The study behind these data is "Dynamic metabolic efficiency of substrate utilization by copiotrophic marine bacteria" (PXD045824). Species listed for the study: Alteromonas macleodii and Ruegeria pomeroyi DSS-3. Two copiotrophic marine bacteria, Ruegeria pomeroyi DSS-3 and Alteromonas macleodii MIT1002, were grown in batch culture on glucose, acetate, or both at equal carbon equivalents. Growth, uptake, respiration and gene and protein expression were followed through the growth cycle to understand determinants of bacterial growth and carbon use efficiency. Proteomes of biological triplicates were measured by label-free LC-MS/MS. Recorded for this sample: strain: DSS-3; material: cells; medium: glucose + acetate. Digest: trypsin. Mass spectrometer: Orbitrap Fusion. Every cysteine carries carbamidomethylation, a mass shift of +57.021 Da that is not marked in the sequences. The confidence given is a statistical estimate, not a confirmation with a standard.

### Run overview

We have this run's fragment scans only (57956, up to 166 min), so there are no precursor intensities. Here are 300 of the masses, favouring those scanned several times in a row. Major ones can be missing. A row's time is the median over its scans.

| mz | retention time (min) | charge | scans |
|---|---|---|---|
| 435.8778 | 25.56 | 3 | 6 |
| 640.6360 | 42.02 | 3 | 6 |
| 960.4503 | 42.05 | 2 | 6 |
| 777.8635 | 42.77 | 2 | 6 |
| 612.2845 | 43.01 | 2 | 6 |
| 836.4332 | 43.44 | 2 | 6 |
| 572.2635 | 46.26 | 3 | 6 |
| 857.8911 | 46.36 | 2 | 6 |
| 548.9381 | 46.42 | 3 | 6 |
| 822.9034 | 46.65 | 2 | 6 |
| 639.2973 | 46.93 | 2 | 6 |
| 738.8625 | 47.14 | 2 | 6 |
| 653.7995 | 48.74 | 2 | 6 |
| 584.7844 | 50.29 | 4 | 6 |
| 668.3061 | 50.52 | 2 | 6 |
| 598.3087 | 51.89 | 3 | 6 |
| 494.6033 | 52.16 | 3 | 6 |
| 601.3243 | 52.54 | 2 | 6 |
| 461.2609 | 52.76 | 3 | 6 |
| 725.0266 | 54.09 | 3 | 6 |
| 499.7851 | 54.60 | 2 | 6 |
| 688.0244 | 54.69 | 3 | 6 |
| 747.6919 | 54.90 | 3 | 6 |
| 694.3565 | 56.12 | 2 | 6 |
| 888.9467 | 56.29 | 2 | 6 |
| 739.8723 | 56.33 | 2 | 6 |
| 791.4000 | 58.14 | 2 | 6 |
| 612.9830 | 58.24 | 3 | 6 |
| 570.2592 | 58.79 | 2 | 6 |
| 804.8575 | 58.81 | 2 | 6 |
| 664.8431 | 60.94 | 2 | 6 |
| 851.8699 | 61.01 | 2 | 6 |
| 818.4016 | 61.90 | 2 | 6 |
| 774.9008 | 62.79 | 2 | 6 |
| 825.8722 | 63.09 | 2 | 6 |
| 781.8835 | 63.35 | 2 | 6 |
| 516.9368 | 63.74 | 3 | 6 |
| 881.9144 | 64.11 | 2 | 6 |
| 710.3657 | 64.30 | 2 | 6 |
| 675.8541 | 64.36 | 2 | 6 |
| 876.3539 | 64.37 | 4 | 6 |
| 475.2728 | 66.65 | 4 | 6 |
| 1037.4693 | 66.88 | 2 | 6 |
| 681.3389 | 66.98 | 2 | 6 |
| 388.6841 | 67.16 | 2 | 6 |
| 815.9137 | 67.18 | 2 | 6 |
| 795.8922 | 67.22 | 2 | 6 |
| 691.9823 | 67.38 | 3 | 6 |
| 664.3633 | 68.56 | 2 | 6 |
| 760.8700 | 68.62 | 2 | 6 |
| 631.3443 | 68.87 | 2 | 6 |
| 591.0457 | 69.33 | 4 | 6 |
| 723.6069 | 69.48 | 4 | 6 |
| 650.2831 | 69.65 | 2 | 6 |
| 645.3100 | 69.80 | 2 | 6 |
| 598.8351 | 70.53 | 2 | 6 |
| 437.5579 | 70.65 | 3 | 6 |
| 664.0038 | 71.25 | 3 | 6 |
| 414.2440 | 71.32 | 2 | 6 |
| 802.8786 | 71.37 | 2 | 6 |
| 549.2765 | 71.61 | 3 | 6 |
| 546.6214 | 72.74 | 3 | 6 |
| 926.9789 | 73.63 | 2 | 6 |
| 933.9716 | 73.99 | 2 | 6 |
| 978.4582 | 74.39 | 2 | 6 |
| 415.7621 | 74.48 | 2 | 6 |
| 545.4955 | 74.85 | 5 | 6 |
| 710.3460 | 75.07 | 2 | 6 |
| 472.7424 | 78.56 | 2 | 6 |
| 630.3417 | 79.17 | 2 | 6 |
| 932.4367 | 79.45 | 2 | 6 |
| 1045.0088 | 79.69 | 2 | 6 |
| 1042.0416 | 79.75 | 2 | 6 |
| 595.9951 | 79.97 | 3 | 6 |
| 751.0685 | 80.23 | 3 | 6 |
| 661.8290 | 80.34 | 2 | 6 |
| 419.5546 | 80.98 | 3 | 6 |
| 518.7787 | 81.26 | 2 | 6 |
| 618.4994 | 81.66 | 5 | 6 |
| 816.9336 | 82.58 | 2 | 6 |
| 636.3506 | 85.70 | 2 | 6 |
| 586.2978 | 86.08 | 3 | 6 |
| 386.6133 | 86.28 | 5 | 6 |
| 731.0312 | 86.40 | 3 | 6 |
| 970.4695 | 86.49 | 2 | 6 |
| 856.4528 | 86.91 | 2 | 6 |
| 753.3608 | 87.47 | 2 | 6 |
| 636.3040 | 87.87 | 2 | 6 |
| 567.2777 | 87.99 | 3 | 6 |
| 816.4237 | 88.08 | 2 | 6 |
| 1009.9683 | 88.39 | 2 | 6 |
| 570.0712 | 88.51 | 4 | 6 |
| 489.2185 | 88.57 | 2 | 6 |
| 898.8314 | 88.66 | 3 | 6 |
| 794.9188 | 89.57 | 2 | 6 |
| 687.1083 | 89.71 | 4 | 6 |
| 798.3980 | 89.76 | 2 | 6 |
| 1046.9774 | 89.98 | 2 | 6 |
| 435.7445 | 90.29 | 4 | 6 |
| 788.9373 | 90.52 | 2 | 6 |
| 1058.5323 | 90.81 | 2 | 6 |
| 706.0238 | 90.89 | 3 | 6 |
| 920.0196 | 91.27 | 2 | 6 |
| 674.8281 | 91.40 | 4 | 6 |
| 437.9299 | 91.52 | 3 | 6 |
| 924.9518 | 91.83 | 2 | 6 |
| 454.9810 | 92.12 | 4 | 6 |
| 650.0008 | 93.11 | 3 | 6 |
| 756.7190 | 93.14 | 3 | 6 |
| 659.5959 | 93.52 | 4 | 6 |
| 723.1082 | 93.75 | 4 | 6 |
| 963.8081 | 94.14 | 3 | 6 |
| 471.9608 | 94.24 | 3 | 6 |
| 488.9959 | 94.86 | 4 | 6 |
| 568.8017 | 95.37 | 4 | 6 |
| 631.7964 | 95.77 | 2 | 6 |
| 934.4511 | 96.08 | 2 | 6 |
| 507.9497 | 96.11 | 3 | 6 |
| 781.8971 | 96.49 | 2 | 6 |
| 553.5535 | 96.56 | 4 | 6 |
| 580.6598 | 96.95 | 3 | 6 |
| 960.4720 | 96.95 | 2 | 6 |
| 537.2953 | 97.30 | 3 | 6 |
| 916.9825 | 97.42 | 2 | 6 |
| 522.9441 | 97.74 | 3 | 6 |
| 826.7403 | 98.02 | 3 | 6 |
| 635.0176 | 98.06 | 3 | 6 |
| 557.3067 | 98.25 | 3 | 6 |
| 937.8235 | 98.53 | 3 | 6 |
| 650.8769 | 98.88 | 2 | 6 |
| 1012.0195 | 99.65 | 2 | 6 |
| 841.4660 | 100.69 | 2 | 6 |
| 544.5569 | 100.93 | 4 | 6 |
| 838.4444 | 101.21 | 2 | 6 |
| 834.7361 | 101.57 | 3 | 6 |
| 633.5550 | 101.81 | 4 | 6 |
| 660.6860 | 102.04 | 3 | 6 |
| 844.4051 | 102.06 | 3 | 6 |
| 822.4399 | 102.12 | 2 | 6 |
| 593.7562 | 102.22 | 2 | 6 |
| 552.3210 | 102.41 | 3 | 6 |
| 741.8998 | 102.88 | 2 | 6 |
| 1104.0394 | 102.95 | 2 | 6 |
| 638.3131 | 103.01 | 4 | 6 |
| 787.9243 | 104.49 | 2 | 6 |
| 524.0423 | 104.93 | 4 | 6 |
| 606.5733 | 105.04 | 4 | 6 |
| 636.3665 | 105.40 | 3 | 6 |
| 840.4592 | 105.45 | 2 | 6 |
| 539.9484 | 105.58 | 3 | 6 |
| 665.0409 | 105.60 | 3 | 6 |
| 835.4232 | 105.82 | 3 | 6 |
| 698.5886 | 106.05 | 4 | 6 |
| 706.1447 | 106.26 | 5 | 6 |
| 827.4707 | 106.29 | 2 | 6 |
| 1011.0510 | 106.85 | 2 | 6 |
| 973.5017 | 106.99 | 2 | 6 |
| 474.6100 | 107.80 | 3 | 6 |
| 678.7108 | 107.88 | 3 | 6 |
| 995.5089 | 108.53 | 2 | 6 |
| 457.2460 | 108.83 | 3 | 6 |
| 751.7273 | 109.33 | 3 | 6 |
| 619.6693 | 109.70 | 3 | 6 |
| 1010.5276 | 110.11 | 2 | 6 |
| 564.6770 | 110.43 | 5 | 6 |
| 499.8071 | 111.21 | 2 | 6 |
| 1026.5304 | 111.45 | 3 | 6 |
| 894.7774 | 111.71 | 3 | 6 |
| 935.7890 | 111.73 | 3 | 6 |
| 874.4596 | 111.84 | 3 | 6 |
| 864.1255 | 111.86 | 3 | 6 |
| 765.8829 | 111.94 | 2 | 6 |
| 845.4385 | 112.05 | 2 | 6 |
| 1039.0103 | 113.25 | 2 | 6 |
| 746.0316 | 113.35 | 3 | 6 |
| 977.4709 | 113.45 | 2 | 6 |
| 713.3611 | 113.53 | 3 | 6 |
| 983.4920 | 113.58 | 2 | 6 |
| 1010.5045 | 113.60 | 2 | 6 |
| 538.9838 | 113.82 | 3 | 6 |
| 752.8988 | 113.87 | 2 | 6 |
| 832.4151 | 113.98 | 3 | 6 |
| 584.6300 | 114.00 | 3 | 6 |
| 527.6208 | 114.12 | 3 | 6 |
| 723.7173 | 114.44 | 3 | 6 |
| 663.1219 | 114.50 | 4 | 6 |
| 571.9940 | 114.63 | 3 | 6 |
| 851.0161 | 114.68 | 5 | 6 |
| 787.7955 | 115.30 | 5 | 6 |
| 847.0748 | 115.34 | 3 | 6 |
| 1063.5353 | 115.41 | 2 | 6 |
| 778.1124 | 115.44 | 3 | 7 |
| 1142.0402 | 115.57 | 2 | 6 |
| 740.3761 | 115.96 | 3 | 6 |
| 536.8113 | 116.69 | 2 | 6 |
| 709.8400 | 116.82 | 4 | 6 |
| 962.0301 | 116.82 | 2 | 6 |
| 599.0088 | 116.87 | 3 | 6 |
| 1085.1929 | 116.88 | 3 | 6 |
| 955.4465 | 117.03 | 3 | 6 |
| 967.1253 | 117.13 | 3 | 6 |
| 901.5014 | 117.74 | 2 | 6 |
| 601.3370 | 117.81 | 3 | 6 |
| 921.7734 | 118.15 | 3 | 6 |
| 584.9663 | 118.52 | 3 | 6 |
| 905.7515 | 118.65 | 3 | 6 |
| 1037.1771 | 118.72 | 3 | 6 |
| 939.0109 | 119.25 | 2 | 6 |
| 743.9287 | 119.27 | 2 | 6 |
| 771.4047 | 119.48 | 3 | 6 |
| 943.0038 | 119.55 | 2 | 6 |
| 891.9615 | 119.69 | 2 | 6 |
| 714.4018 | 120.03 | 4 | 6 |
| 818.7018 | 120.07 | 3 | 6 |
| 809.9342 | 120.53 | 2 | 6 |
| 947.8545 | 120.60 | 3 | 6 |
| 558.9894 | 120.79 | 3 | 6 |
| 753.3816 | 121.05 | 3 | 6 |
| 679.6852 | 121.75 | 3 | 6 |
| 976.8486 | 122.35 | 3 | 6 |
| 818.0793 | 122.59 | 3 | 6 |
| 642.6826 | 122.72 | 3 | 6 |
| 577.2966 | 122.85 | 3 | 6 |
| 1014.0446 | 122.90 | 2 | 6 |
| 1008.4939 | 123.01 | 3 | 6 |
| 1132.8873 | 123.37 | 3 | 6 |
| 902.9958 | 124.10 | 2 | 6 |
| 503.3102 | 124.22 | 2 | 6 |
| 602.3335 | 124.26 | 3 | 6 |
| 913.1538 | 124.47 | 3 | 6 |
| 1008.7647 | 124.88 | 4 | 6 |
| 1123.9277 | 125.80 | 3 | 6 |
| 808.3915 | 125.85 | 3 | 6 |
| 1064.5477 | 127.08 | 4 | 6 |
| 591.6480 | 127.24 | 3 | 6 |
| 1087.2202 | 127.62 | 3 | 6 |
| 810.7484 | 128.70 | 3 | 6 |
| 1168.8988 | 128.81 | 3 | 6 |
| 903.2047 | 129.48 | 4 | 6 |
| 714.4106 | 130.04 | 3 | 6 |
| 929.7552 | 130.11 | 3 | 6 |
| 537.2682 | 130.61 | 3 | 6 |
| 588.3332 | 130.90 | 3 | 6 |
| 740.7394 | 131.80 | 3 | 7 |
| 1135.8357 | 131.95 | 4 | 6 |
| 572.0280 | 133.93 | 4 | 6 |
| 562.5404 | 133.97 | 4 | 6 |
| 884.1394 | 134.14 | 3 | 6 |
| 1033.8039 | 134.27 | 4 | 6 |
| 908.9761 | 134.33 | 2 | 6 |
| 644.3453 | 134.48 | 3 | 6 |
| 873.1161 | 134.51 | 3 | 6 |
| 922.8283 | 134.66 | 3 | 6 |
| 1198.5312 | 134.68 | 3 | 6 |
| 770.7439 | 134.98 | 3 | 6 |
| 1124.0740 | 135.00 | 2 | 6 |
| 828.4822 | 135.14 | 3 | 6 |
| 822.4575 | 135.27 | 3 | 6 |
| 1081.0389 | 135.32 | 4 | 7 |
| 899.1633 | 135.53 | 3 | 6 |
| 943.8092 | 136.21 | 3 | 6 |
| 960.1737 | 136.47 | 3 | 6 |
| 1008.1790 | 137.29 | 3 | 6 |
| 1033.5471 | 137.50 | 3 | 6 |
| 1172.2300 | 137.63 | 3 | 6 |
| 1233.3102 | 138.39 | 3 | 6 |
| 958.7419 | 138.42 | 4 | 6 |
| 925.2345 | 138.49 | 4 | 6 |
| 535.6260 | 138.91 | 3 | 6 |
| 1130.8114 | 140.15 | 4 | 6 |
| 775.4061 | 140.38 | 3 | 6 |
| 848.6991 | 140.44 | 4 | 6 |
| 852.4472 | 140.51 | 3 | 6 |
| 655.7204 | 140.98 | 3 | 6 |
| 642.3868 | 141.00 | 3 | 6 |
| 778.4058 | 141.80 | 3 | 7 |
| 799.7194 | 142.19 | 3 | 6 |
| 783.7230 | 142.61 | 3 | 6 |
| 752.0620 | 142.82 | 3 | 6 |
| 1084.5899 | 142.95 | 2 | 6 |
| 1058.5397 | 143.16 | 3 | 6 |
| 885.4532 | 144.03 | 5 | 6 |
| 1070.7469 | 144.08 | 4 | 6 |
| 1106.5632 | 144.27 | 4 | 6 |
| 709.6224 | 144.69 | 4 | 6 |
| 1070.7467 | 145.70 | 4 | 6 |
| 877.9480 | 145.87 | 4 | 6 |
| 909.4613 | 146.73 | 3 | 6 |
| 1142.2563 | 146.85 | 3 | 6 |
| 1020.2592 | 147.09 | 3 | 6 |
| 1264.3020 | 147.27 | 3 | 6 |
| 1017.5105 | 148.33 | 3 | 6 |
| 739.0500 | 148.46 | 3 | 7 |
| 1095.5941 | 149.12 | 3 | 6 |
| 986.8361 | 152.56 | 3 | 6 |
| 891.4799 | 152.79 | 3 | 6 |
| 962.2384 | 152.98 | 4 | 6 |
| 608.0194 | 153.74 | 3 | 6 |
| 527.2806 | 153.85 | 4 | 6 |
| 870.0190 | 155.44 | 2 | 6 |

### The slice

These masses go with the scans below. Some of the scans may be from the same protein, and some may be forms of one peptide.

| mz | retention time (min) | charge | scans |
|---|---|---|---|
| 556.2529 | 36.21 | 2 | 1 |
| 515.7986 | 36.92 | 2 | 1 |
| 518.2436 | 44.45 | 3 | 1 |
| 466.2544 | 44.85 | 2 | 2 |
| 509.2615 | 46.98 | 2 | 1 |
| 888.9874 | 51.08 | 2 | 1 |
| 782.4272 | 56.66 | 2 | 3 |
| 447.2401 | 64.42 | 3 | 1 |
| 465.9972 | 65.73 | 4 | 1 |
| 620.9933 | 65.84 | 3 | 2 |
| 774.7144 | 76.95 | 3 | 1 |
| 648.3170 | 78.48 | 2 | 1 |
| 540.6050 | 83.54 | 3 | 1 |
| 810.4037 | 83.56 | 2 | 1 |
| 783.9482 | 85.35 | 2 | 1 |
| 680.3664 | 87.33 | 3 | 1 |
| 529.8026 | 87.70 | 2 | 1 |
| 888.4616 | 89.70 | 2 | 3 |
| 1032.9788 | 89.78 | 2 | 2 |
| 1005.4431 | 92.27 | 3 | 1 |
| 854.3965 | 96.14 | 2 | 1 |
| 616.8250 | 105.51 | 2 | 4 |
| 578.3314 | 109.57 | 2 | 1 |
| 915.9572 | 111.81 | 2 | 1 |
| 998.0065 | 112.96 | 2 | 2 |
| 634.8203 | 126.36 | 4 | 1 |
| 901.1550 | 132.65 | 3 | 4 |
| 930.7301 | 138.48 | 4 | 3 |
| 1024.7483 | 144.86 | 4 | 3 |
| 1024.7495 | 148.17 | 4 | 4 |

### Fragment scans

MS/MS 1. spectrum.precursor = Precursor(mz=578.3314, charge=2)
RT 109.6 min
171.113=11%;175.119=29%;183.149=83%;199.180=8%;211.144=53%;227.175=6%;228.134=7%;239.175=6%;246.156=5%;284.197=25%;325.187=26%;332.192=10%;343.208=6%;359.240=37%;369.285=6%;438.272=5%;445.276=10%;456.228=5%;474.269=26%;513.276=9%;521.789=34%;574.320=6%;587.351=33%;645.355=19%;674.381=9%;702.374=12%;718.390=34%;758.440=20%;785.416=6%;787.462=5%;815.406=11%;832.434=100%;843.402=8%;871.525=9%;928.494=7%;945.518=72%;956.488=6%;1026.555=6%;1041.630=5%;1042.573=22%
Ions assigned: {"175.12": "y1", "359.24": "y3", "474.27": "y4", "587.35": "y5", "718.39": "y6", "832.43": "y7", "945.52": "y8", "1042.57": "y9", "521.79": "y9++", "211.14": "b2", "438.27": "b4", "815.41": "y7-NH3", "928.49": "y8-NH3", "513.28": "y9-NH3++", "183.15": "a2", "228.13": "int LN", "325.19": "int PLN", "456.23": "int PLNM"}
Likeliest peptide: LPLNMLDAIR [very strong]
Source protein: Glutamine synthetase III (glnT, Q5LT41)
Probable co-eluting peptide: LGLLLAELGQK [z=2] - b2 171.11, b3 284.20, y3 332.19, y4 445.28, y5 574.32, y6 645.36, y7 758.44, y8 871.53, y10 1041.63

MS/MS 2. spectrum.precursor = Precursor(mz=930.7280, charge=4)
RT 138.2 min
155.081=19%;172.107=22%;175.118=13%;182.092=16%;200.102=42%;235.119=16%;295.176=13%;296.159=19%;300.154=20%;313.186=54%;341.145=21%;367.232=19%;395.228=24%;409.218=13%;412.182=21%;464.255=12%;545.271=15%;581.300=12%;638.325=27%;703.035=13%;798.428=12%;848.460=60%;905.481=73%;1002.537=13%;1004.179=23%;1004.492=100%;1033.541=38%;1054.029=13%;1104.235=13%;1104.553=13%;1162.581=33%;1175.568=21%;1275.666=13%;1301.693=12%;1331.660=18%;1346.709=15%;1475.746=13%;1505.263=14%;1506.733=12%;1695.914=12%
Ions assigned: nothing assigned
Likeliest peptide: not identified

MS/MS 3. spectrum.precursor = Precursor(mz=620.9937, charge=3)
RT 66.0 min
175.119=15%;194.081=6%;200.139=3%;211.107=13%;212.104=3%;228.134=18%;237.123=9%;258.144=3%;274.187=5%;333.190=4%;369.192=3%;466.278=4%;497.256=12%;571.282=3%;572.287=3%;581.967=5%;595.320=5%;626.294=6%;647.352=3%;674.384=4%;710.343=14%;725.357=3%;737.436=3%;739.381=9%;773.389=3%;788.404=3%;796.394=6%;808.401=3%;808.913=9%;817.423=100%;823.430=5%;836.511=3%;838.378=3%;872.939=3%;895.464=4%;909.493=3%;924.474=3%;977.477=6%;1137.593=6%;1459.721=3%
Ions assigned: {"175.12": "y1", "369.19": "y3", "497.26": "y4", "626.29": "y5", "739.38": "y6", "909.49": "y8", "1137.59": "y10", "647.35": "y11++", "817.42": "y14++", "228.13": "b2", "823.43": "b7", "808.91": "y14-NH3++", "872.94": "y15-NH3++", "211.11": "b2-NH3", "200.14": "a2", "212.10": "int PN", "725.36": "int PNERVE"}
Likeliest peptide: VQPNERVEAVLEQGHR [very strong]
Source protein: Pyridoxal phosphate homeostasis protein (SPO3429, Q5LMY3)

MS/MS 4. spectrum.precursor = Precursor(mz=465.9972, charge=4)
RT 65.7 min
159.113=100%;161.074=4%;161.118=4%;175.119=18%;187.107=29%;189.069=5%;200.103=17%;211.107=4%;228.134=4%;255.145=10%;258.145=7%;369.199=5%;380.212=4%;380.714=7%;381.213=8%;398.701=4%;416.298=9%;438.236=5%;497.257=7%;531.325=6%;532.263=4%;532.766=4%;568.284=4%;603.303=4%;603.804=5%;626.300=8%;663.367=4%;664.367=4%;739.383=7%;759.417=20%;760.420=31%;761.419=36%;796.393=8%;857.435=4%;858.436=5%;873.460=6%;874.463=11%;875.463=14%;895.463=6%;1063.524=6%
The same neutral mass as scan 3, in a different charge state and at about the same time. Shared peaks include that scan's b2, y1, y3, y4, y5 and y6.
Ions assigned: {"175.12": "y1", "369.20": "y3", "497.26": "y4", "626.30": "y5", "739.38": "y6", "228.13": "b2", "211.11": "b2-NH3"}
Likeliest peptide: VQPNERVEAVLEQGHR [strong]
Source protein: Pyridoxal phosphate homeostasis protein (SPO3429, Q5LMY3)

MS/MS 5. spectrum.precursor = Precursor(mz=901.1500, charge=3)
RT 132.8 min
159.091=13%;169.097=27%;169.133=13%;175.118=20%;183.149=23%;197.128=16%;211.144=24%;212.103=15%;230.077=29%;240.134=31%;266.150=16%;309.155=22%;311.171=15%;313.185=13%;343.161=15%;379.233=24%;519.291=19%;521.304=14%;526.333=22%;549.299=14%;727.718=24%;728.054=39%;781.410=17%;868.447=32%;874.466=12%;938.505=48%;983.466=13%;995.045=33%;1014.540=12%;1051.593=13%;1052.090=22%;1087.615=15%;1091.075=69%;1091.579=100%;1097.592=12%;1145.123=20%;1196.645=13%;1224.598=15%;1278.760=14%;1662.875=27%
Ions assigned: {"175.12": "y1", "781.41": "y6", "868.45": "y7", "983.47": "y8", "1224.60": "y11", "1662.88": "y15", "1091.08": "y20++", "240.13": "b3", "311.17": "b4", "521.30": "b6", "266.15": "int PAP", "309.16": "int PPN", "379.23": "int PAPL", "519.29": "int PLPPN", "1091.58": "y20++ isotope"}
Likeliest peptide: AAPAPLPPNPLPVIEGLADSPLHQMR [strong]
Source protein: Multicopper oxidase domain protein (SPO1361, Q5LTQ2)

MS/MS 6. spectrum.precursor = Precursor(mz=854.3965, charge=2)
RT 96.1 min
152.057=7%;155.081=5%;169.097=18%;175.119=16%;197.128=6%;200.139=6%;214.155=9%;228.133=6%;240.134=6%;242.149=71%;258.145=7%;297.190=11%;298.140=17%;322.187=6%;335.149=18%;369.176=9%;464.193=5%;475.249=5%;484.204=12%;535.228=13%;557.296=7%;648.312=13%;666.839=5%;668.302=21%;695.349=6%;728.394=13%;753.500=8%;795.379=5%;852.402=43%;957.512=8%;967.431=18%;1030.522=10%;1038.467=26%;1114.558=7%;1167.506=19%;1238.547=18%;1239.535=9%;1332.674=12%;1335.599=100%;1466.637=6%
Ions assigned: {"175.12": "y1", "335.15": "y2", "464.19": "y3", "535.23": "y4", "648.31": "y5", "795.38": "y6", "852.40": "y7", "967.43": "y8", "1038.47": "y9", "1167.51": "y10", "1238.55": "y11", "1335.60": "y12", "668.30": "y12++", "1466.64": "y13", "242.15": "b3", "214.16": "a3", "169.10": "int PA", "298.14": "int PAE", "369.18": "int PAEA", "484.20": "int PAEAD"}
Likeliest peptide: AGIMPAEADGFIAECR [very strong]
Source protein: Pyridoxal phosphate homeostasis protein (SPO3429, Q5LMY3)

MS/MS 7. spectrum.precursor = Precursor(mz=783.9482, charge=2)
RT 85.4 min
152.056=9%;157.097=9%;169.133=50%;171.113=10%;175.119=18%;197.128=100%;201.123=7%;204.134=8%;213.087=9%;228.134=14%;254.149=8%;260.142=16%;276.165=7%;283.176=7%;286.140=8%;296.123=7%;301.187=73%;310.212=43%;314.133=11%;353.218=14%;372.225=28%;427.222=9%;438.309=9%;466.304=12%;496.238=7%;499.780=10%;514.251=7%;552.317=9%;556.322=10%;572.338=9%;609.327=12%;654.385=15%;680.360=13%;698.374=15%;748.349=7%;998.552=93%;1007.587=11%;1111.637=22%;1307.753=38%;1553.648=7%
Ions assigned: {"204.13": "y2", "301.19": "y3", "372.23": "y4", "572.34": "y6", "998.55": "y10", "499.78": "y10++", "1111.64": "y11", "556.32": "y11++", "1307.75": "y13", "654.39": "y13++", "260.14": "b2", "283.18": "y3-H2O", "552.32": "b5-NH3", "169.13": "int PV-CO", "197.13": "int PV", "201.12": "int LS", "213.09": "int PD", "296.12": "int PDT-H2O", "310.21": "int PVL", "314.13": "int PDT", "427.22": "int LPDT", "438.31": "int KPVL", "514.25": "int PDTLS"}
Likeliest peptide: MKPVLPDTLSIAPGK [very strong]
Source protein: Uncharacterized protein (SPO2769, Q5LPT0)

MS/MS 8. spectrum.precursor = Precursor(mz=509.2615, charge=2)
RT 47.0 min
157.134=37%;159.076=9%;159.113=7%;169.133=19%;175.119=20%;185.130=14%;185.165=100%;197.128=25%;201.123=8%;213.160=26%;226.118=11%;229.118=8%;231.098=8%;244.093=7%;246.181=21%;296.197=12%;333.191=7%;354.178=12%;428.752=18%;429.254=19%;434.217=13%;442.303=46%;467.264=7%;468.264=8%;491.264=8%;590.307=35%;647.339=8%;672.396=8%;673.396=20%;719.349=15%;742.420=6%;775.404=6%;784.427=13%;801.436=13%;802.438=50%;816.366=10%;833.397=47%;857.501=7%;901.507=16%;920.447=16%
Ions assigned: {"175.12": "y1", "434.22": "y3", "590.31": "y5", "719.35": "y6", "833.40": "y7", "185.13": "b2", "816.37": "y7-NH3", "157.13": "a2"}
Likeliest peptide: ALNEGVQMR [very strong]
Source protein: Methyltransferase (SPO3451, Q5LMW1)

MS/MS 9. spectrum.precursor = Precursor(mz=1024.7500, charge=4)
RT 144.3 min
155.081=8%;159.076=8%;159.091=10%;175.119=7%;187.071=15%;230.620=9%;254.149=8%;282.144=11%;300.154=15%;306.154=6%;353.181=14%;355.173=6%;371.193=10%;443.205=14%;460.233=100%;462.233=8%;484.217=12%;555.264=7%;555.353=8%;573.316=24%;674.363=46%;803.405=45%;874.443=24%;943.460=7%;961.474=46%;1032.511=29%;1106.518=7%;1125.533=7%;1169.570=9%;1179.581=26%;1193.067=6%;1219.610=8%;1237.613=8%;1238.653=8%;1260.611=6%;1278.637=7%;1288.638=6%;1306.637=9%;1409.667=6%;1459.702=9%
Ions assigned: nothing assigned
Likeliest peptide: no peptide assigned

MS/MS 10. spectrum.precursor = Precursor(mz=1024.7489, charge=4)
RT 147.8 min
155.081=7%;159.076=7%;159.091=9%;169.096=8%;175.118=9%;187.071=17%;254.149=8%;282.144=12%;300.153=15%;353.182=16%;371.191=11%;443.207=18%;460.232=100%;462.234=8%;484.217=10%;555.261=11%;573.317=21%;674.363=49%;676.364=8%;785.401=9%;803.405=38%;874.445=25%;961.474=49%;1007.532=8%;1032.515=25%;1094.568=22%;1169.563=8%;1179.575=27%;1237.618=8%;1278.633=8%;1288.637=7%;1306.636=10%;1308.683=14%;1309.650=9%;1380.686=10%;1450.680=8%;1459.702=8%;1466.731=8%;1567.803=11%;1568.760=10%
Ions assigned: nothing assigned
Likeliest peptide: not identified

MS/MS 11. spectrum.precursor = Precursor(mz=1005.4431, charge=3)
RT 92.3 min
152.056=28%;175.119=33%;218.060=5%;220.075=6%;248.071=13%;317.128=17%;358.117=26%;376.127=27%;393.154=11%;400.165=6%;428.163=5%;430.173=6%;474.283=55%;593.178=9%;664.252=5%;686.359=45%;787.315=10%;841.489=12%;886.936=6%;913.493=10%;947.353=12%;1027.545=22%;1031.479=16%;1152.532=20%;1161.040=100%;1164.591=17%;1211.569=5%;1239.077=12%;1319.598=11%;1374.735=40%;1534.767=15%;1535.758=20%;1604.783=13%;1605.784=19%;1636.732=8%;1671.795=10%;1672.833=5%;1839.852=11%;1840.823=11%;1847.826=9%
Ions assigned: nothing assigned
Likeliest peptide: no reliable match

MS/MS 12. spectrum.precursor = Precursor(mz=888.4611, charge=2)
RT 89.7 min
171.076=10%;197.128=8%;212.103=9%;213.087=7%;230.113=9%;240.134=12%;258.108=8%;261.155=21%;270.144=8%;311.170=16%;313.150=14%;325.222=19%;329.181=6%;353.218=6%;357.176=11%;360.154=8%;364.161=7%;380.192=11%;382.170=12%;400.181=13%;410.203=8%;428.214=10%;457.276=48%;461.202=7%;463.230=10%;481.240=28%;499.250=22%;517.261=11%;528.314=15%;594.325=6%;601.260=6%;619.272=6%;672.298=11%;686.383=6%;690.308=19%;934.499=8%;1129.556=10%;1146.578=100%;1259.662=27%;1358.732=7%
Ions assigned: {"261.16": "y2", "457.28": "y4", "528.31": "y5", "686.38": "y7", "934.50": "y9", "1146.58": "y11", "1259.66": "y12", "1358.73": "y13", "230.11": "b3", "517.26": "b6", "1129.56": "y11-NH3", "212.10": "b3-H2O", "313.15": "b4-H2O", "400.18": "b5-H2O", "499.25": "b6-H2O", "197.13": "int PV", "213.09": "int PD", "240.13": "int AAP", "325.22": "int PVK", "360.15": "int PDF", "461.20": "int PDFT", "619.27": "int PDFTSA"}
Likeliest peptide: AASTSVIPDFTSAAPVKN [very strong]
Source protein: YHS domain protein (SPO0954, Q5LUU8)

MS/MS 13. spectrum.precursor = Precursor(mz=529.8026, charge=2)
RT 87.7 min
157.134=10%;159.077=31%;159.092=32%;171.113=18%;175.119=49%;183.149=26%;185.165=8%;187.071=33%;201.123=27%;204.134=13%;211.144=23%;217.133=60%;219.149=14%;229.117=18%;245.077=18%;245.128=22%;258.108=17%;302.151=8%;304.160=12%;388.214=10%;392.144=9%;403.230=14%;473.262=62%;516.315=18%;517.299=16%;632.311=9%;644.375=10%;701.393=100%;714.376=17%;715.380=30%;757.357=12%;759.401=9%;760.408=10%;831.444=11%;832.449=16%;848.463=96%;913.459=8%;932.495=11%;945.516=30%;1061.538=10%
Ions assigned: {"175.12": "y1", "304.16": "y2", "403.23": "y3", "516.32": "y4", "644.38": "y5", "701.39": "y6", "848.46": "y7", "945.52": "y8", "473.26": "y8++", "211.14": "b2", "183.15": "a2", "201.12": "int VE-CO", "217.13": "int PF-CO", "229.12": "int VE", "245.13": "int PF", "302.15": "int PFG"}
Likeliest peptide: IPFGQLVER [very strong]
Source protein: Methyltransferase (SPO3451, Q5LMW1)
Probable co-eluting peptide: DAAVAVETAKDWVGR [z=3] - b2 187.07, b3 258.11, y5 632.31, y6 760.41, y7 831.44, y8 932.50, y9 1061.54

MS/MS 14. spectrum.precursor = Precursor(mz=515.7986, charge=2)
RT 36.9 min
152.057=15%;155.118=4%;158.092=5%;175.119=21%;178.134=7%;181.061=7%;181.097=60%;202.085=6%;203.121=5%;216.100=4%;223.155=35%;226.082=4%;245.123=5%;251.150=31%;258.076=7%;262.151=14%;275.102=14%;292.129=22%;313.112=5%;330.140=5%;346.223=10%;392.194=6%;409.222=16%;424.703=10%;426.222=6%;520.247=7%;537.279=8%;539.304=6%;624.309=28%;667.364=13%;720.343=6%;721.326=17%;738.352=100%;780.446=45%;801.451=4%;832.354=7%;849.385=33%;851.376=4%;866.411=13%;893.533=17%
Ions assigned: {"175.12": "y1", "426.22": "y3", "539.30": "y4", "667.36": "y5", "780.45": "y6", "893.53": "y7", "251.15": "b2", "158.09": "y1-NH3", "346.22": "b3-H2O", "223.16": "a2"}
Likeliest peptide: HLLQIHNR [very strong]
Source protein: Uncharacterized protein (SPO2769, Q5LPT0)
Probable co-eluting peptide: YQNSQFSR [z=2] - y2 262.15, b2 292.13, y3 409.22, y4 537.28, y5 624.31, y6 738.35, y7 866.41

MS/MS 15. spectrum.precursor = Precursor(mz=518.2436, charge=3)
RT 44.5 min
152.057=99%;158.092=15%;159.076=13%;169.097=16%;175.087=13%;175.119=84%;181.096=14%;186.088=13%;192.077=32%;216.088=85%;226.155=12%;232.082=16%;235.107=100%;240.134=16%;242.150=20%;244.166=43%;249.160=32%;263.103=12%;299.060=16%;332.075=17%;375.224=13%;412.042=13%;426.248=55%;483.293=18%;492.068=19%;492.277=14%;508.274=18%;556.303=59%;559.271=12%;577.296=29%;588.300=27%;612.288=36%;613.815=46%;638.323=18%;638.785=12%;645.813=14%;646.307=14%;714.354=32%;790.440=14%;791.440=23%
Ions assigned: {"175.12": "y1", "577.30": "y5", "714.35": "y6", "638.79": "y11++", "158.09": "y1-NH3", "249.16": "a2"}
Likeliest peptide: IYCSSEVHTSVDR [strong]
Source protein: Decarboxylase, pyridoxal-dependent (SPO3687, Q5LM77)

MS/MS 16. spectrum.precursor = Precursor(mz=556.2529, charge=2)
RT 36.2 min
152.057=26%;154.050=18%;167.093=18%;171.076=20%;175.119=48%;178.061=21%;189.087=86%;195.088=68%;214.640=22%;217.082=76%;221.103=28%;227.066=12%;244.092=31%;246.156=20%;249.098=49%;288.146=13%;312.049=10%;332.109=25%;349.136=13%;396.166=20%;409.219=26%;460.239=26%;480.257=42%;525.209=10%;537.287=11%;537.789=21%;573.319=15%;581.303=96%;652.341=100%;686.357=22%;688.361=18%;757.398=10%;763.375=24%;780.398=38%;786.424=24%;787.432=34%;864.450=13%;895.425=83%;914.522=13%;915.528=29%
Ions assigned: {"175.12": "y1", "246.16": "y2", "409.22": "y3", "480.26": "y4", "581.30": "y5", "652.34": "y6", "780.40": "y7", "895.43": "y8", "217.08": "b2", "332.11": "b3", "763.38": "y7-NH3", "189.09": "a2", "244.09": "int DQ"}
Likeliest peptide: SEDQATAYAR [very strong]
Source protein: Transcriptional regulator, AraC family (SPOA0426, Q5LKF5)

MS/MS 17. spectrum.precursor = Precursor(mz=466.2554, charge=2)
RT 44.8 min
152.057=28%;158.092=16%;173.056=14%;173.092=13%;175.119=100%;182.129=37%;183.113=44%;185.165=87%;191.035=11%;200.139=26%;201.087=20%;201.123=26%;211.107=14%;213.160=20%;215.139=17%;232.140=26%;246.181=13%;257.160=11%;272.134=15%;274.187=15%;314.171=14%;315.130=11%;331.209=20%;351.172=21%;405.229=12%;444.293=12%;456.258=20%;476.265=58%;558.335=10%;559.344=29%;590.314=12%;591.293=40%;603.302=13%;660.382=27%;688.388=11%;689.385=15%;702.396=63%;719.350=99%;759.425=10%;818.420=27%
Ions assigned: {"175.12": "y1", "274.19": "y2", "405.23": "y3", "476.27": "y4", "591.29": "y5", "719.35": "y6", "818.42": "y7", "213.16": "b2", "158.09": "y1-NH3", "257.16": "y2-NH3", "351.17": "y6-H2O++", "185.17": "a2", "315.13": "int QDA"}
Likeliest peptide: IVQDAMVR [very strong]
Source protein: Lipoprotein, putative (SPO2521, Q5LQG9)

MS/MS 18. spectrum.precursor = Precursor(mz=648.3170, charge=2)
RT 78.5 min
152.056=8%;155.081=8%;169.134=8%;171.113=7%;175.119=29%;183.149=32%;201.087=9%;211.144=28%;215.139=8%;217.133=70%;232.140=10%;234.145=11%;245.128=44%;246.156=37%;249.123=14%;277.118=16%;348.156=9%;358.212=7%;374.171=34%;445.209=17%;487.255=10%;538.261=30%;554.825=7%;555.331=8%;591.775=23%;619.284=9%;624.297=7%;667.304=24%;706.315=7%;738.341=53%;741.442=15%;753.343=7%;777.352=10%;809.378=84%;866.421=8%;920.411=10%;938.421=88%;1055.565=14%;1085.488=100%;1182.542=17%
Ions assigned: {"175.12": "y1", "246.16": "y2", "538.26": "y4", "667.30": "y5", "738.34": "y6", "809.38": "y7", "938.42": "y8", "1085.49": "y9", "1182.54": "y10", "591.78": "y10++", "211.14": "b2", "358.21": "b3", "487.26": "b4", "920.41": "y8-H2O", "183.15": "a2", "201.09": "int EA", "217.13": "int PF-CO", "245.13": "int PF", "249.12": "int FE-CO", "277.12": "int FE", "348.16": "int FEA", "374.17": "int PFE", "445.21": "int PFEA"}
Likeliest peptide: LPFEAAEYEAR [very strong]
Source protein: Creatinase (SPO3327, Q5LN85)

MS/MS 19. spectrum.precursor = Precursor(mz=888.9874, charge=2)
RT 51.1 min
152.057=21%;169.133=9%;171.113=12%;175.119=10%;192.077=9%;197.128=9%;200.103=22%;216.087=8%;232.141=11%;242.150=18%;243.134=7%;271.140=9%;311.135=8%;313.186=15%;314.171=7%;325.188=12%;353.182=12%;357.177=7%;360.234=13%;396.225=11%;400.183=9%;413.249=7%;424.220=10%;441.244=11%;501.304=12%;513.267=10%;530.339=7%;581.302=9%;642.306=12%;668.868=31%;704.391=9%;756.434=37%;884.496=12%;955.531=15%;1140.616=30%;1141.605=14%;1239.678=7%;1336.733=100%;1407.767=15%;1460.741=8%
Ions assigned: {"175.12": "y1", "232.14": "y2", "360.23": "y3", "530.34": "y5", "756.43": "y7", "884.50": "y8", "955.53": "y9", "1140.62": "y11", "1239.68": "y12", "1336.73": "y13", "668.87": "y13++", "1407.77": "y14", "704.39": "y14++", "171.11": "b2", "242.15": "b3", "441.24": "b5", "353.18": "b4-NH3", "424.22": "b5-NH3", "413.25": "a5", "169.13": "int PV-CO", "197.13": "int PV", "200.10": "int AQ", "271.14": "int AQA", "313.19": "int LAQ", "325.19": "int APVG", "396.23": "int QAPV", "581.30": "int PVGQAQ"}
Likeliest peptide: GLAQAPVGQAQPEAVKGR [very strong]
Source protein: YHS domain protein (SPO0954, Q5LUU8)

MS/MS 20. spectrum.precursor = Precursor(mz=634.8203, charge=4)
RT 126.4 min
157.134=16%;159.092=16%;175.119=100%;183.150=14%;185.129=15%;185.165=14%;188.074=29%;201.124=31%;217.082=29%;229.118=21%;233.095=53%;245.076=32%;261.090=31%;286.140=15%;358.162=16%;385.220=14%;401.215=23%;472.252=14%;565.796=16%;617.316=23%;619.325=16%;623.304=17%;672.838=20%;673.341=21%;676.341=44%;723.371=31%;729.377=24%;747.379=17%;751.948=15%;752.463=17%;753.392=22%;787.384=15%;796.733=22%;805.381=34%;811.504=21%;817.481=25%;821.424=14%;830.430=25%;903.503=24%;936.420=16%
Ions assigned: nothing assigned
Likeliest peptide: unassigned
Part of the spectrum fits: LSEPPLVCAMEGFAPER [z=3] - y1 175.12, b2 201.12, y3 401.22, y4 472.25, y6 676.34, y7 805.38, y8 936.42

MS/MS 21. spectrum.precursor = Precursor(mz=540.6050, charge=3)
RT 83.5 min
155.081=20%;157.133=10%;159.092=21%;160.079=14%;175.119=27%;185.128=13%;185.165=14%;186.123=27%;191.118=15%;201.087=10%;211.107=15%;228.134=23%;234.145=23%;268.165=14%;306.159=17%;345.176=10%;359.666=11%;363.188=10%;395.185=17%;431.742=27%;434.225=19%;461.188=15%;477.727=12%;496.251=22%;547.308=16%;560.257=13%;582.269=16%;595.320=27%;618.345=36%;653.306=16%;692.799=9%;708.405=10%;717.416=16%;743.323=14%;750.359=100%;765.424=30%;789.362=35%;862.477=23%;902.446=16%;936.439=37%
Ions assigned: {"175.12": "y1", "582.27": "y4", "653.31": "y5", "750.36": "y6", "936.44": "y7", "228.13": "b2", "211.11": "b2-NH3", "159.09": "imm. W"}
Likeliest peptide: VQEAAGKWPAFMER [strong]
Source protein: Pyridoxal phosphate homeostasis protein (SPO3429, Q5LMY3)
Probable co-eluting peptide: DAHHVTGALVALAESK [z=3] - y2 234.15, y3 363.19, y4 434.23, b4 461.19, y5 547.31, b5 560.26, y6 618.35, y7 717.42, b8 789.36, b9 902.45

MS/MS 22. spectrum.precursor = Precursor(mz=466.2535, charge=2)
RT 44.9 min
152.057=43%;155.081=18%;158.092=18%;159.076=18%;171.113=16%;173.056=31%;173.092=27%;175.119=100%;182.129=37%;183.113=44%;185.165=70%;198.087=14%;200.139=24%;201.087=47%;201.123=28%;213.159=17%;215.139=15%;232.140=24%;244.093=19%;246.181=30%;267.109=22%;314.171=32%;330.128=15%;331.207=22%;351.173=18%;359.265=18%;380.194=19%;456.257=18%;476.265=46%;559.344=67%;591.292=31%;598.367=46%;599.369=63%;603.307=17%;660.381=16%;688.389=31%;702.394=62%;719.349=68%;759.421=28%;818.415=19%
Same precursor as scan 17 and at about the same time. Recurring here: that scan's b2, y1, y4, y5, y6 and y7.
Ions assigned: {"175.12": "y1", "476.27": "y4", "591.29": "y5", "719.35": "y6", "818.42": "y7", "213.16": "b2", "158.09": "y1-NH3", "351.17": "y6-H2O++", "185.17": "a2"}
Likeliest peptide: IVQDAMVR [very strong]
Source protein: Lipoprotein, putative (SPO2521, Q5LQG9)
Probable co-eluting peptide: GDAEAELVK [z=2] - b2 173.06, b3 244.09, y2 246.18, y3 359.27, y5 559.34, y6 688.39, y7 759.42

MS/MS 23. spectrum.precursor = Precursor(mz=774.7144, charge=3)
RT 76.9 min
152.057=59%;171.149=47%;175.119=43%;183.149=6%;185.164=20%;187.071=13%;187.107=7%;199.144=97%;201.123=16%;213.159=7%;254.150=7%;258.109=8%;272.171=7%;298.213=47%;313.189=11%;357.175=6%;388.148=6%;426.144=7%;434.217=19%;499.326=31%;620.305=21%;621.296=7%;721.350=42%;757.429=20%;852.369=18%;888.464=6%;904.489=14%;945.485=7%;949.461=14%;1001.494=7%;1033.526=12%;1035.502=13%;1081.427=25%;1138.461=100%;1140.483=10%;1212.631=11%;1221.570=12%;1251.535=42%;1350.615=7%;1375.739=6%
Ions assigned: nothing assigned
Likeliest peptide: no confident match
Part of the spectrum fits: VVVIGGGDTAMDCVR [z=2] - y1 175.12, b2 199.14, b3 298.21, y3 434.22, y7 852.37, y11 1138.46, y13 1350.62

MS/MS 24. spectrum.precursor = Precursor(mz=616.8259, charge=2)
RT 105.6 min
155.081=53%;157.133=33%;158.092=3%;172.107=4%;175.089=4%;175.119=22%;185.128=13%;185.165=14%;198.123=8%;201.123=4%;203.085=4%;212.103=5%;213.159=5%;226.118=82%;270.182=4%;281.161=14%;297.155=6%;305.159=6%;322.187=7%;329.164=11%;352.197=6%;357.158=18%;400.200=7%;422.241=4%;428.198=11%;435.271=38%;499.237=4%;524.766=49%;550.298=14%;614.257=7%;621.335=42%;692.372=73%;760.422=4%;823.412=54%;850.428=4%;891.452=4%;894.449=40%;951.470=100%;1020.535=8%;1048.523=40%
Ions assigned: {"175.12": "y1", "322.19": "y2", "435.27": "y3", "550.30": "y4", "621.34": "y5", "692.37": "y6", "823.41": "y7", "894.45": "y8", "951.47": "y9", "1048.52": "y10", "524.77": "y10++", "185.13": "b2", "158.09": "y1-NH3", "305.16": "y2-NH3", "157.13": "a2", "155.08": "int PG", "175.09": "int AM-CO", "203.09": "int AM", "226.12": "int PGA", "357.16": "int PGAM", "428.20": "int PGAMA"}
Likeliest peptide: ALPGAMAADIFR [very strong]
Source protein: Uncharacterized protein (SPO2769, Q5LPT0)

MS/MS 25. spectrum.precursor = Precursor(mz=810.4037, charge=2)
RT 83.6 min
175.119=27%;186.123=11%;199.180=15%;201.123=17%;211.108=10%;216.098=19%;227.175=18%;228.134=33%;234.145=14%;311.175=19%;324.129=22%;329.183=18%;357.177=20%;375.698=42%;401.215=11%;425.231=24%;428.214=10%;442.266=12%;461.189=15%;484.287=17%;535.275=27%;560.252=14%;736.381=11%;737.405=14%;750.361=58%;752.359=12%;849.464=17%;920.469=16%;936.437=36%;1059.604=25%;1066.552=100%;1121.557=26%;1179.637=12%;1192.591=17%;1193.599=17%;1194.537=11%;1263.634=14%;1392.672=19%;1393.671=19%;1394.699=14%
The same neutral mass as scan 21, in a different charge state and at about the same time. Recurring here: that scan's b2, y1, y6 and y7.
Ions assigned: {"175.12": "y1", "750.36": "y6", "936.44": "y7", "1121.56": "y9", "1192.59": "y10", "1263.63": "y11", "1392.67": "y12", "228.13": "b2", "357.18": "b3", "428.21": "b4", "752.36": "y13-NH3++", "211.11": "b2-NH3", "329.18": "a3", "1193.60": "y10 isotope", "1393.67": "y12 isotope"}
Likeliest peptide: VQEAAGKWPAFMER [very strong]
Source protein: Pyridoxal phosphate homeostasis protein (SPO3429, Q5LMY3)
Probable co-eluting peptide: LLSQLPETGAPIPER [z=2] - b2 227.18, y3 401.22, b4 442.27, y10 1066.55, y11 1179.64

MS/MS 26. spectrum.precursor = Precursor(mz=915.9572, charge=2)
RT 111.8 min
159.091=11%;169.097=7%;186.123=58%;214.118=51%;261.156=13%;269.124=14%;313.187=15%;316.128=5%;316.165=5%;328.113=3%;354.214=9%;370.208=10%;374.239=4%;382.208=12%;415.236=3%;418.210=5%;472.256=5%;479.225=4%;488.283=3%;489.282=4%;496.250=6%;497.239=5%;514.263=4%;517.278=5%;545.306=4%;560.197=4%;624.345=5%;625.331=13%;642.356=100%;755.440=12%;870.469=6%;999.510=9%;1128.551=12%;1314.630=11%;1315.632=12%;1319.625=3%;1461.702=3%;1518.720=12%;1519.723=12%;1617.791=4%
Ions assigned: {"261.16": "y2", "374.24": "y3", "488.28": "y4", "545.31": "y5", "642.36": "y6", "755.44": "y7", "870.47": "y8", "999.51": "y9", "1128.55": "y10", "1314.63": "y11", "1461.70": "y12", "1518.72": "y13", "1617.79": "y14", "214.12": "b2", "313.19": "b3", "370.21": "b4", "517.28": "b5", "625.33": "y6-NH3", "186.12": "a2", "489.28": "a5", "269.12": "int PGN", "316.13": "int WE", "382.21": "int IPGN", "496.25": "int PGNIN", "560.20": "int WEED", "159.09": "imm. W", "1315.63": "y11 isotope", "1519.72": "y13 isotope"}
Likeliest peptide: NVVGFWEEDIPGNINK [very strong]
Source protein: YHS domain protein (SPO0954, Q5LUU8)

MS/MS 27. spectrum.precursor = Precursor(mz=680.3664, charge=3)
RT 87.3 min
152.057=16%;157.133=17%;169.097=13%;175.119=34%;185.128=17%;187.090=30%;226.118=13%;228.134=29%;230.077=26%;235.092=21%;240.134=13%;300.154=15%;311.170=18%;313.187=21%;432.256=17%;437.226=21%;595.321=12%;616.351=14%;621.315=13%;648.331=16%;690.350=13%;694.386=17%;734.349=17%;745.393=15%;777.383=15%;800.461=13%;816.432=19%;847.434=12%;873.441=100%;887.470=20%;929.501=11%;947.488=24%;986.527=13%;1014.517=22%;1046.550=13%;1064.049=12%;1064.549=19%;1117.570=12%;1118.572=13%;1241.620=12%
Ions assigned: {"175.12": "y1", "432.26": "y4", "648.33": "y6", "873.44": "y8", "437.23": "y8++", "986.53": "y9", "1117.57": "y10", "228.13": "b2", "694.39": "b8", "240.13": "int PAA", "311.17": "int PAAA", "313.19": "int AAAV", "1118.57": "y10 isotope"}
Likeliest peptide: VQPAAAVGQVMIPQTDSVAR selected as M+1 [strong]
Source protein: Lipoprotein, putative (SPO2521, Q5LQG9)

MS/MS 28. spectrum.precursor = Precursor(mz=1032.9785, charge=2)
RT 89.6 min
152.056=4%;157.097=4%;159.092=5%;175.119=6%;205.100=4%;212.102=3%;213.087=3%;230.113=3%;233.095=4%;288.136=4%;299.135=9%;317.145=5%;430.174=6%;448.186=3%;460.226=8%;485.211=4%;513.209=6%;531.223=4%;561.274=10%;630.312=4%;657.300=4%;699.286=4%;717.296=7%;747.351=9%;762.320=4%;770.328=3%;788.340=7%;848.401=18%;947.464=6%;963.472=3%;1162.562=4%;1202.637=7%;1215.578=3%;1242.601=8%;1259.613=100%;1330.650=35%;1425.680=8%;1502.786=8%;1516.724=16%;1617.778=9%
Ions assigned: {"175.12": "y1", "460.23": "y4", "561.27": "y5", "747.35": "y6", "848.40": "y7", "947.46": "y8", "1162.56": "y10", "1259.61": "y11", "630.31": "y11++", "1330.65": "y12", "1516.72": "y13", "1617.78": "y14", "233.10": "b2", "448.19": "b5", "430.17": "b5-H2O", "531.22": "b6-H2O", "717.30": "b7-H2O", "788.34": "b8-H2O", "205.10": "a2", "212.10": "int PN", "230.11": "int GAT", "288.14": "int TW", "317.15": "int SGAT", "159.09": "imm. W"}
Likeliest peptide: TMSGATWAPNTVTWTGNNR [very strong]
Source protein: Glutamine synthetase III (glnT, Q5LT41)

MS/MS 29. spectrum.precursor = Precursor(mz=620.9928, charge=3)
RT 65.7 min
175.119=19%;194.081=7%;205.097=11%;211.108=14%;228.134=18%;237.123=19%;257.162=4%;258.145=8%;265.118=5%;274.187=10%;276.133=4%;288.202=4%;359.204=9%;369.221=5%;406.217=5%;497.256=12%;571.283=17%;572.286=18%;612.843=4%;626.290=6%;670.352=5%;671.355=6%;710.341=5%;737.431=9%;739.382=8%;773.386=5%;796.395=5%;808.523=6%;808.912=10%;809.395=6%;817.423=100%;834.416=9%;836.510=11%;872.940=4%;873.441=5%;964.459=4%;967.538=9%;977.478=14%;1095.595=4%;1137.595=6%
The same precursor as scan 3 and at about the same time. Recurring here: scan 3's b2, y1, y4, y5, y6, y10 and y14++.
Ions assigned: {"175.12": "y1", "497.26": "y4", "626.29": "y5", "739.38": "y6", "1137.60": "y10", "817.42": "y14++", "228.13": "b2", "808.91": "y14-NH3++", "872.94": "y15-NH3++", "211.11": "b2-NH3", "873.44": "y15-NH3++ isotope"}
Likeliest peptide: VQPNERVEAVLEQGHR [strong]
Source protein: Pyridoxal phosphate homeostasis protein (SPO3429, Q5LMY3)

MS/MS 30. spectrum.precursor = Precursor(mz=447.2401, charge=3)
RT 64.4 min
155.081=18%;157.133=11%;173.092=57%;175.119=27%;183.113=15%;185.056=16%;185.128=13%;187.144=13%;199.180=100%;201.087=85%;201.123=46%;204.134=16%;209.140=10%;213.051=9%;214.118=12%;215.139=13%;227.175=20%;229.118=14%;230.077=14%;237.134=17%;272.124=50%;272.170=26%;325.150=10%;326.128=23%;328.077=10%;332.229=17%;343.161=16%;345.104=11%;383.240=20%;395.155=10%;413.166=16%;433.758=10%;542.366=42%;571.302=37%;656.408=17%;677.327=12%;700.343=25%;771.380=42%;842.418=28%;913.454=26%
Ions assigned: {"383.24": "y3", "571.30": "y5", "700.34": "y6", "771.38": "y7", "842.42": "y8", "913.45": "y9", "227.18": "b2", "199.18": "a2", "214.12": "int AAA", "272.12": "int AEA", "326.13": "int GMH", "343.16": "int AEAA"}
Likeliest peptide: LIAEAAAEGMHVK [very strong]
Source protein: Glutamine synthetase III (glnT, Q5LT41)
Probable co-eluting peptide: DNDLEVNPLKGK [z=3] - y2 204.13, b2 230.08, y3 332.23, b3 345.10, y5 542.37, y6 656.41

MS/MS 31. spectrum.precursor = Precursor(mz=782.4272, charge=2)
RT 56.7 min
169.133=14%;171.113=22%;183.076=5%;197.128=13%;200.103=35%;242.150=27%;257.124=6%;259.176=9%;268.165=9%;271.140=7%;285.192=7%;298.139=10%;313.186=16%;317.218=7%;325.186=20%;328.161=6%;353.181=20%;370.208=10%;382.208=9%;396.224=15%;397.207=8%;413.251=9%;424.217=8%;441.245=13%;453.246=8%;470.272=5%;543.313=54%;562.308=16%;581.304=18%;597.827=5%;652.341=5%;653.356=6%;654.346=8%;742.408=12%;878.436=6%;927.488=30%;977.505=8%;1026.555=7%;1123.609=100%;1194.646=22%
Relative to scan 19, this peptide measures about 213.12 Da lighter. Recurring here: that scan's b2, b3 and b5. Shifted by that mass: scan 19's y5 to 317.22 (y3 here), y7 to 543.31 (y5 here), y9 to 742.41 (y7 here), y11 to 927.49 (y9 here), y12 to 1026.56 (y10 here).
Ions assigned: {"317.22": "y3", "543.31": "y5", "742.41": "y7", "927.49": "y9", "1026.56": "y10", "1123.61": "y11", "562.31": "y11++", "1194.65": "y12", "597.83": "y12++", "171.11": "b2", "242.15": "b3", "370.21": "b4", "441.25": "b5", "653.36": "y6-H2O", "654.35": "y6-NH3", "353.18": "b4-NH3", "424.22": "b5-NH3", "413.25": "a5", "169.13": "int PV-CO", "197.13": "int PV", "200.10": "int AQ", "257.12": "int GQA", "268.17": "int APV", "271.14": "int AQA", "298.14": "int PEA", "313.19": "int LAQ", "325.19": "int APVG", "328.16": "int QAQ", "382.21": "int PVGQ", "396.22": "int QAPV", "397.21": "int PEAV", "453.25": "int PVGQA", "581.30": "int PVGQAQ"}
Likeliest peptide: GLAQAPVGQAQPEAVK [very strong]
Source protein: YHS domain protein (SPO0954, Q5LUU8)

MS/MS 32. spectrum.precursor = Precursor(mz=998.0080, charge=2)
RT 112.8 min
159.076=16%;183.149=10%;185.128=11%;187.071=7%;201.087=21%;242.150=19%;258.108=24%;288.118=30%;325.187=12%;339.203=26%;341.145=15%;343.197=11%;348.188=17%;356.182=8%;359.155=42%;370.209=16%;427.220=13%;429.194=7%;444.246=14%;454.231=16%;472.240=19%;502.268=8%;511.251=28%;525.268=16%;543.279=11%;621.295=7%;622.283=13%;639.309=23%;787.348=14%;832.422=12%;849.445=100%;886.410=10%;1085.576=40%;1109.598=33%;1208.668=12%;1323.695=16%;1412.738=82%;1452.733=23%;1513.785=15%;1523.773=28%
Ions assigned: {"348.19": "y3", "511.25": "y4", "639.31": "y5", "849.45": "y7", "1109.60": "y9", "1208.67": "y10", "1323.70": "y11", "1452.73": "y12", "1523.77": "y13", "159.08": "b2", "288.12": "b3", "359.16": "b4", "472.24": "b5", "543.28": "b6", "787.35": "b8", "886.41": "b9", "621.30": "y5-H2O", "622.28": "y5-NH3", "832.42": "y7-NH3", "341.15": "b4-H2O", "454.23": "b5-H2O", "525.27": "b6-H2O", "444.25": "a5", "185.13": "int AL", "187.07": "int GE", "201.09": "int EA", "242.15": "int IQ", "258.11": "int GEA", "339.20": "int PIQ", "502.27": "int PIQY"}
Likeliest peptide: TGEALAEDVIFPIQYSNK [very strong]
Source protein: Uncharacterized protein (SPO2769, Q5LPT0)

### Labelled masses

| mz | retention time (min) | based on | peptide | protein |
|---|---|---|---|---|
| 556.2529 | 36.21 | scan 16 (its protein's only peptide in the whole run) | SEDQATAYAR | Transcriptional regulator, AraC family (Q5LKF5) (rests on one peptide) |
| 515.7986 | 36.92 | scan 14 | HLLQIHNR | Uncharacterized protein (Q5LPT0) |
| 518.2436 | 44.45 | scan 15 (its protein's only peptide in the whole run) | IYCSSEVHTSVDR | Decarboxylase, pyridoxal-dependent (Q5LM77) (rests on one peptide) |
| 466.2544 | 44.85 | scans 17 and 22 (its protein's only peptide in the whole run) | IVQDAMVR | Lipoprotein, putative (Q5LQG9) (rests on one peptide) |
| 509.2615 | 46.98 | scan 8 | ALNEGVQMR | Methyltransferase (Q5LMW1) |
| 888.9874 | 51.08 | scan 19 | GLAQAPVGQAQPEAVKGR | YHS domain protein (Q5LUU8) |
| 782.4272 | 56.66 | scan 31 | GLAQAPVGQAQPEAVK | YHS domain protein (Q5LUU8) |
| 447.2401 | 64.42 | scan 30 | LIAEAAAEGMHVK | glnT |
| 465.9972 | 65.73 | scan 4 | VQPNERVEAVLEQGHR | Pyridoxal phosphate homeostasis protein (Q5LMY3) |
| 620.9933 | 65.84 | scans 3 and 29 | VQPNERVEAVLEQGHR | Pyridoxal phosphate homeostasis protein (Q5LMY3) |
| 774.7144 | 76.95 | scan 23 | unknown | - |
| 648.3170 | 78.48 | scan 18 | LPFEAAEYEAR | Creatinase (Q5LN85) |
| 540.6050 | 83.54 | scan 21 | VQEAAGKWPAFMER | Pyridoxal phosphate homeostasis protein (Q5LMY3) |
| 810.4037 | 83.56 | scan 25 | VQEAAGKWPAFMER | Pyridoxal phosphate homeostasis protein (Q5LMY3) |
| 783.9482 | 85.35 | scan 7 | MKPVLPDTLSIAPGK | Uncharacterized protein (Q5LPT0) |
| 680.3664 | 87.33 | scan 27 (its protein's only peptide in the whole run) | VQPAAAVGQVMIPQTDSVAR selected as M+1 | Lipoprotein, putative (Q5LQG9) (rests on one peptide) |
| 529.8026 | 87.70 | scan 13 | IPFGQLVER | Methyltransferase (Q5LMW1) |
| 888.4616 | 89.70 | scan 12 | AASTSVIPDFTSAAPVKN | YHS domain protein (Q5LUU8) |
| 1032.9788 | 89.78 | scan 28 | TMSGATWAPNTVTWTGNNR | glnT |
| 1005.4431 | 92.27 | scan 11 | unknown | - |
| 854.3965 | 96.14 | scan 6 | AGIMPAEADGFIAECR | Pyridoxal phosphate homeostasis protein (Q5LMY3) |
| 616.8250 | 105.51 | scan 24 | ALPGAMAADIFR | Uncharacterized protein (Q5LPT0) |
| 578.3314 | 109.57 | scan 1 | LPLNMLDAIR | glnT |
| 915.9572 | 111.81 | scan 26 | NVVGFWEEDIPGNINK | YHS domain protein (Q5LUU8) |
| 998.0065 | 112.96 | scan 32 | TGEALAEDVIFPIQYSNK | Uncharacterized protein (Q5LPT0) |
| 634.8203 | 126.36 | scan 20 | unknown | - |
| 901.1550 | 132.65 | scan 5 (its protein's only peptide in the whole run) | AAPAPLPPNPLPVIEGLADSPLHQMR | Multicopper oxidase domain protein (Q5LTQ2) (rests on one peptide) |
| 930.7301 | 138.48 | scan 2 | unknown | - |
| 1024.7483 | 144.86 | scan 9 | unknown | - |
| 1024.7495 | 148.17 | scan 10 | unknown | - |

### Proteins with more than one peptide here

- Scans 1, 28 and 30: 3 peptides of Glutamine synthetase III (glnT, Q5LT41). These scans cover residues 107-119, 304-322 and 387-396 of its 442 residues.
- Scans 3, 4, 6, 21, 25 and 29: 3 peptides of Pyridoxal phosphate homeostasis protein (SPO3429, Q5LMY3). These scans cover residues 45-60, 67-80 and 145-160 of its 232 residues.
- Scans 7, 14, 24 and 32: 4 peptides of Uncharacterized protein (SPO2769, Q5LPT0). These scans cover residues 1-15, 85-96 and 202-227 of its 289 residues.
- Scans 8 and 13: 2 peptides of Methyltransferase (SPO3451, Q5LMW1). These scans cover residues 166-174 and 281-289 of its 367 residues.
- Scans 12, 19, 26 and 31: 4 peptides of YHS domain protein (SPO0954, Q5LUU8). These scans cover residues 44-61, 130-145 and 157-174 of its 174 residues.
- Scans 17, 22 and 27: 2 peptides of Lipoprotein, putative (SPO2521, Q5LQG9). These scans cover residues 54-73 and 135-142 of its 258 residues.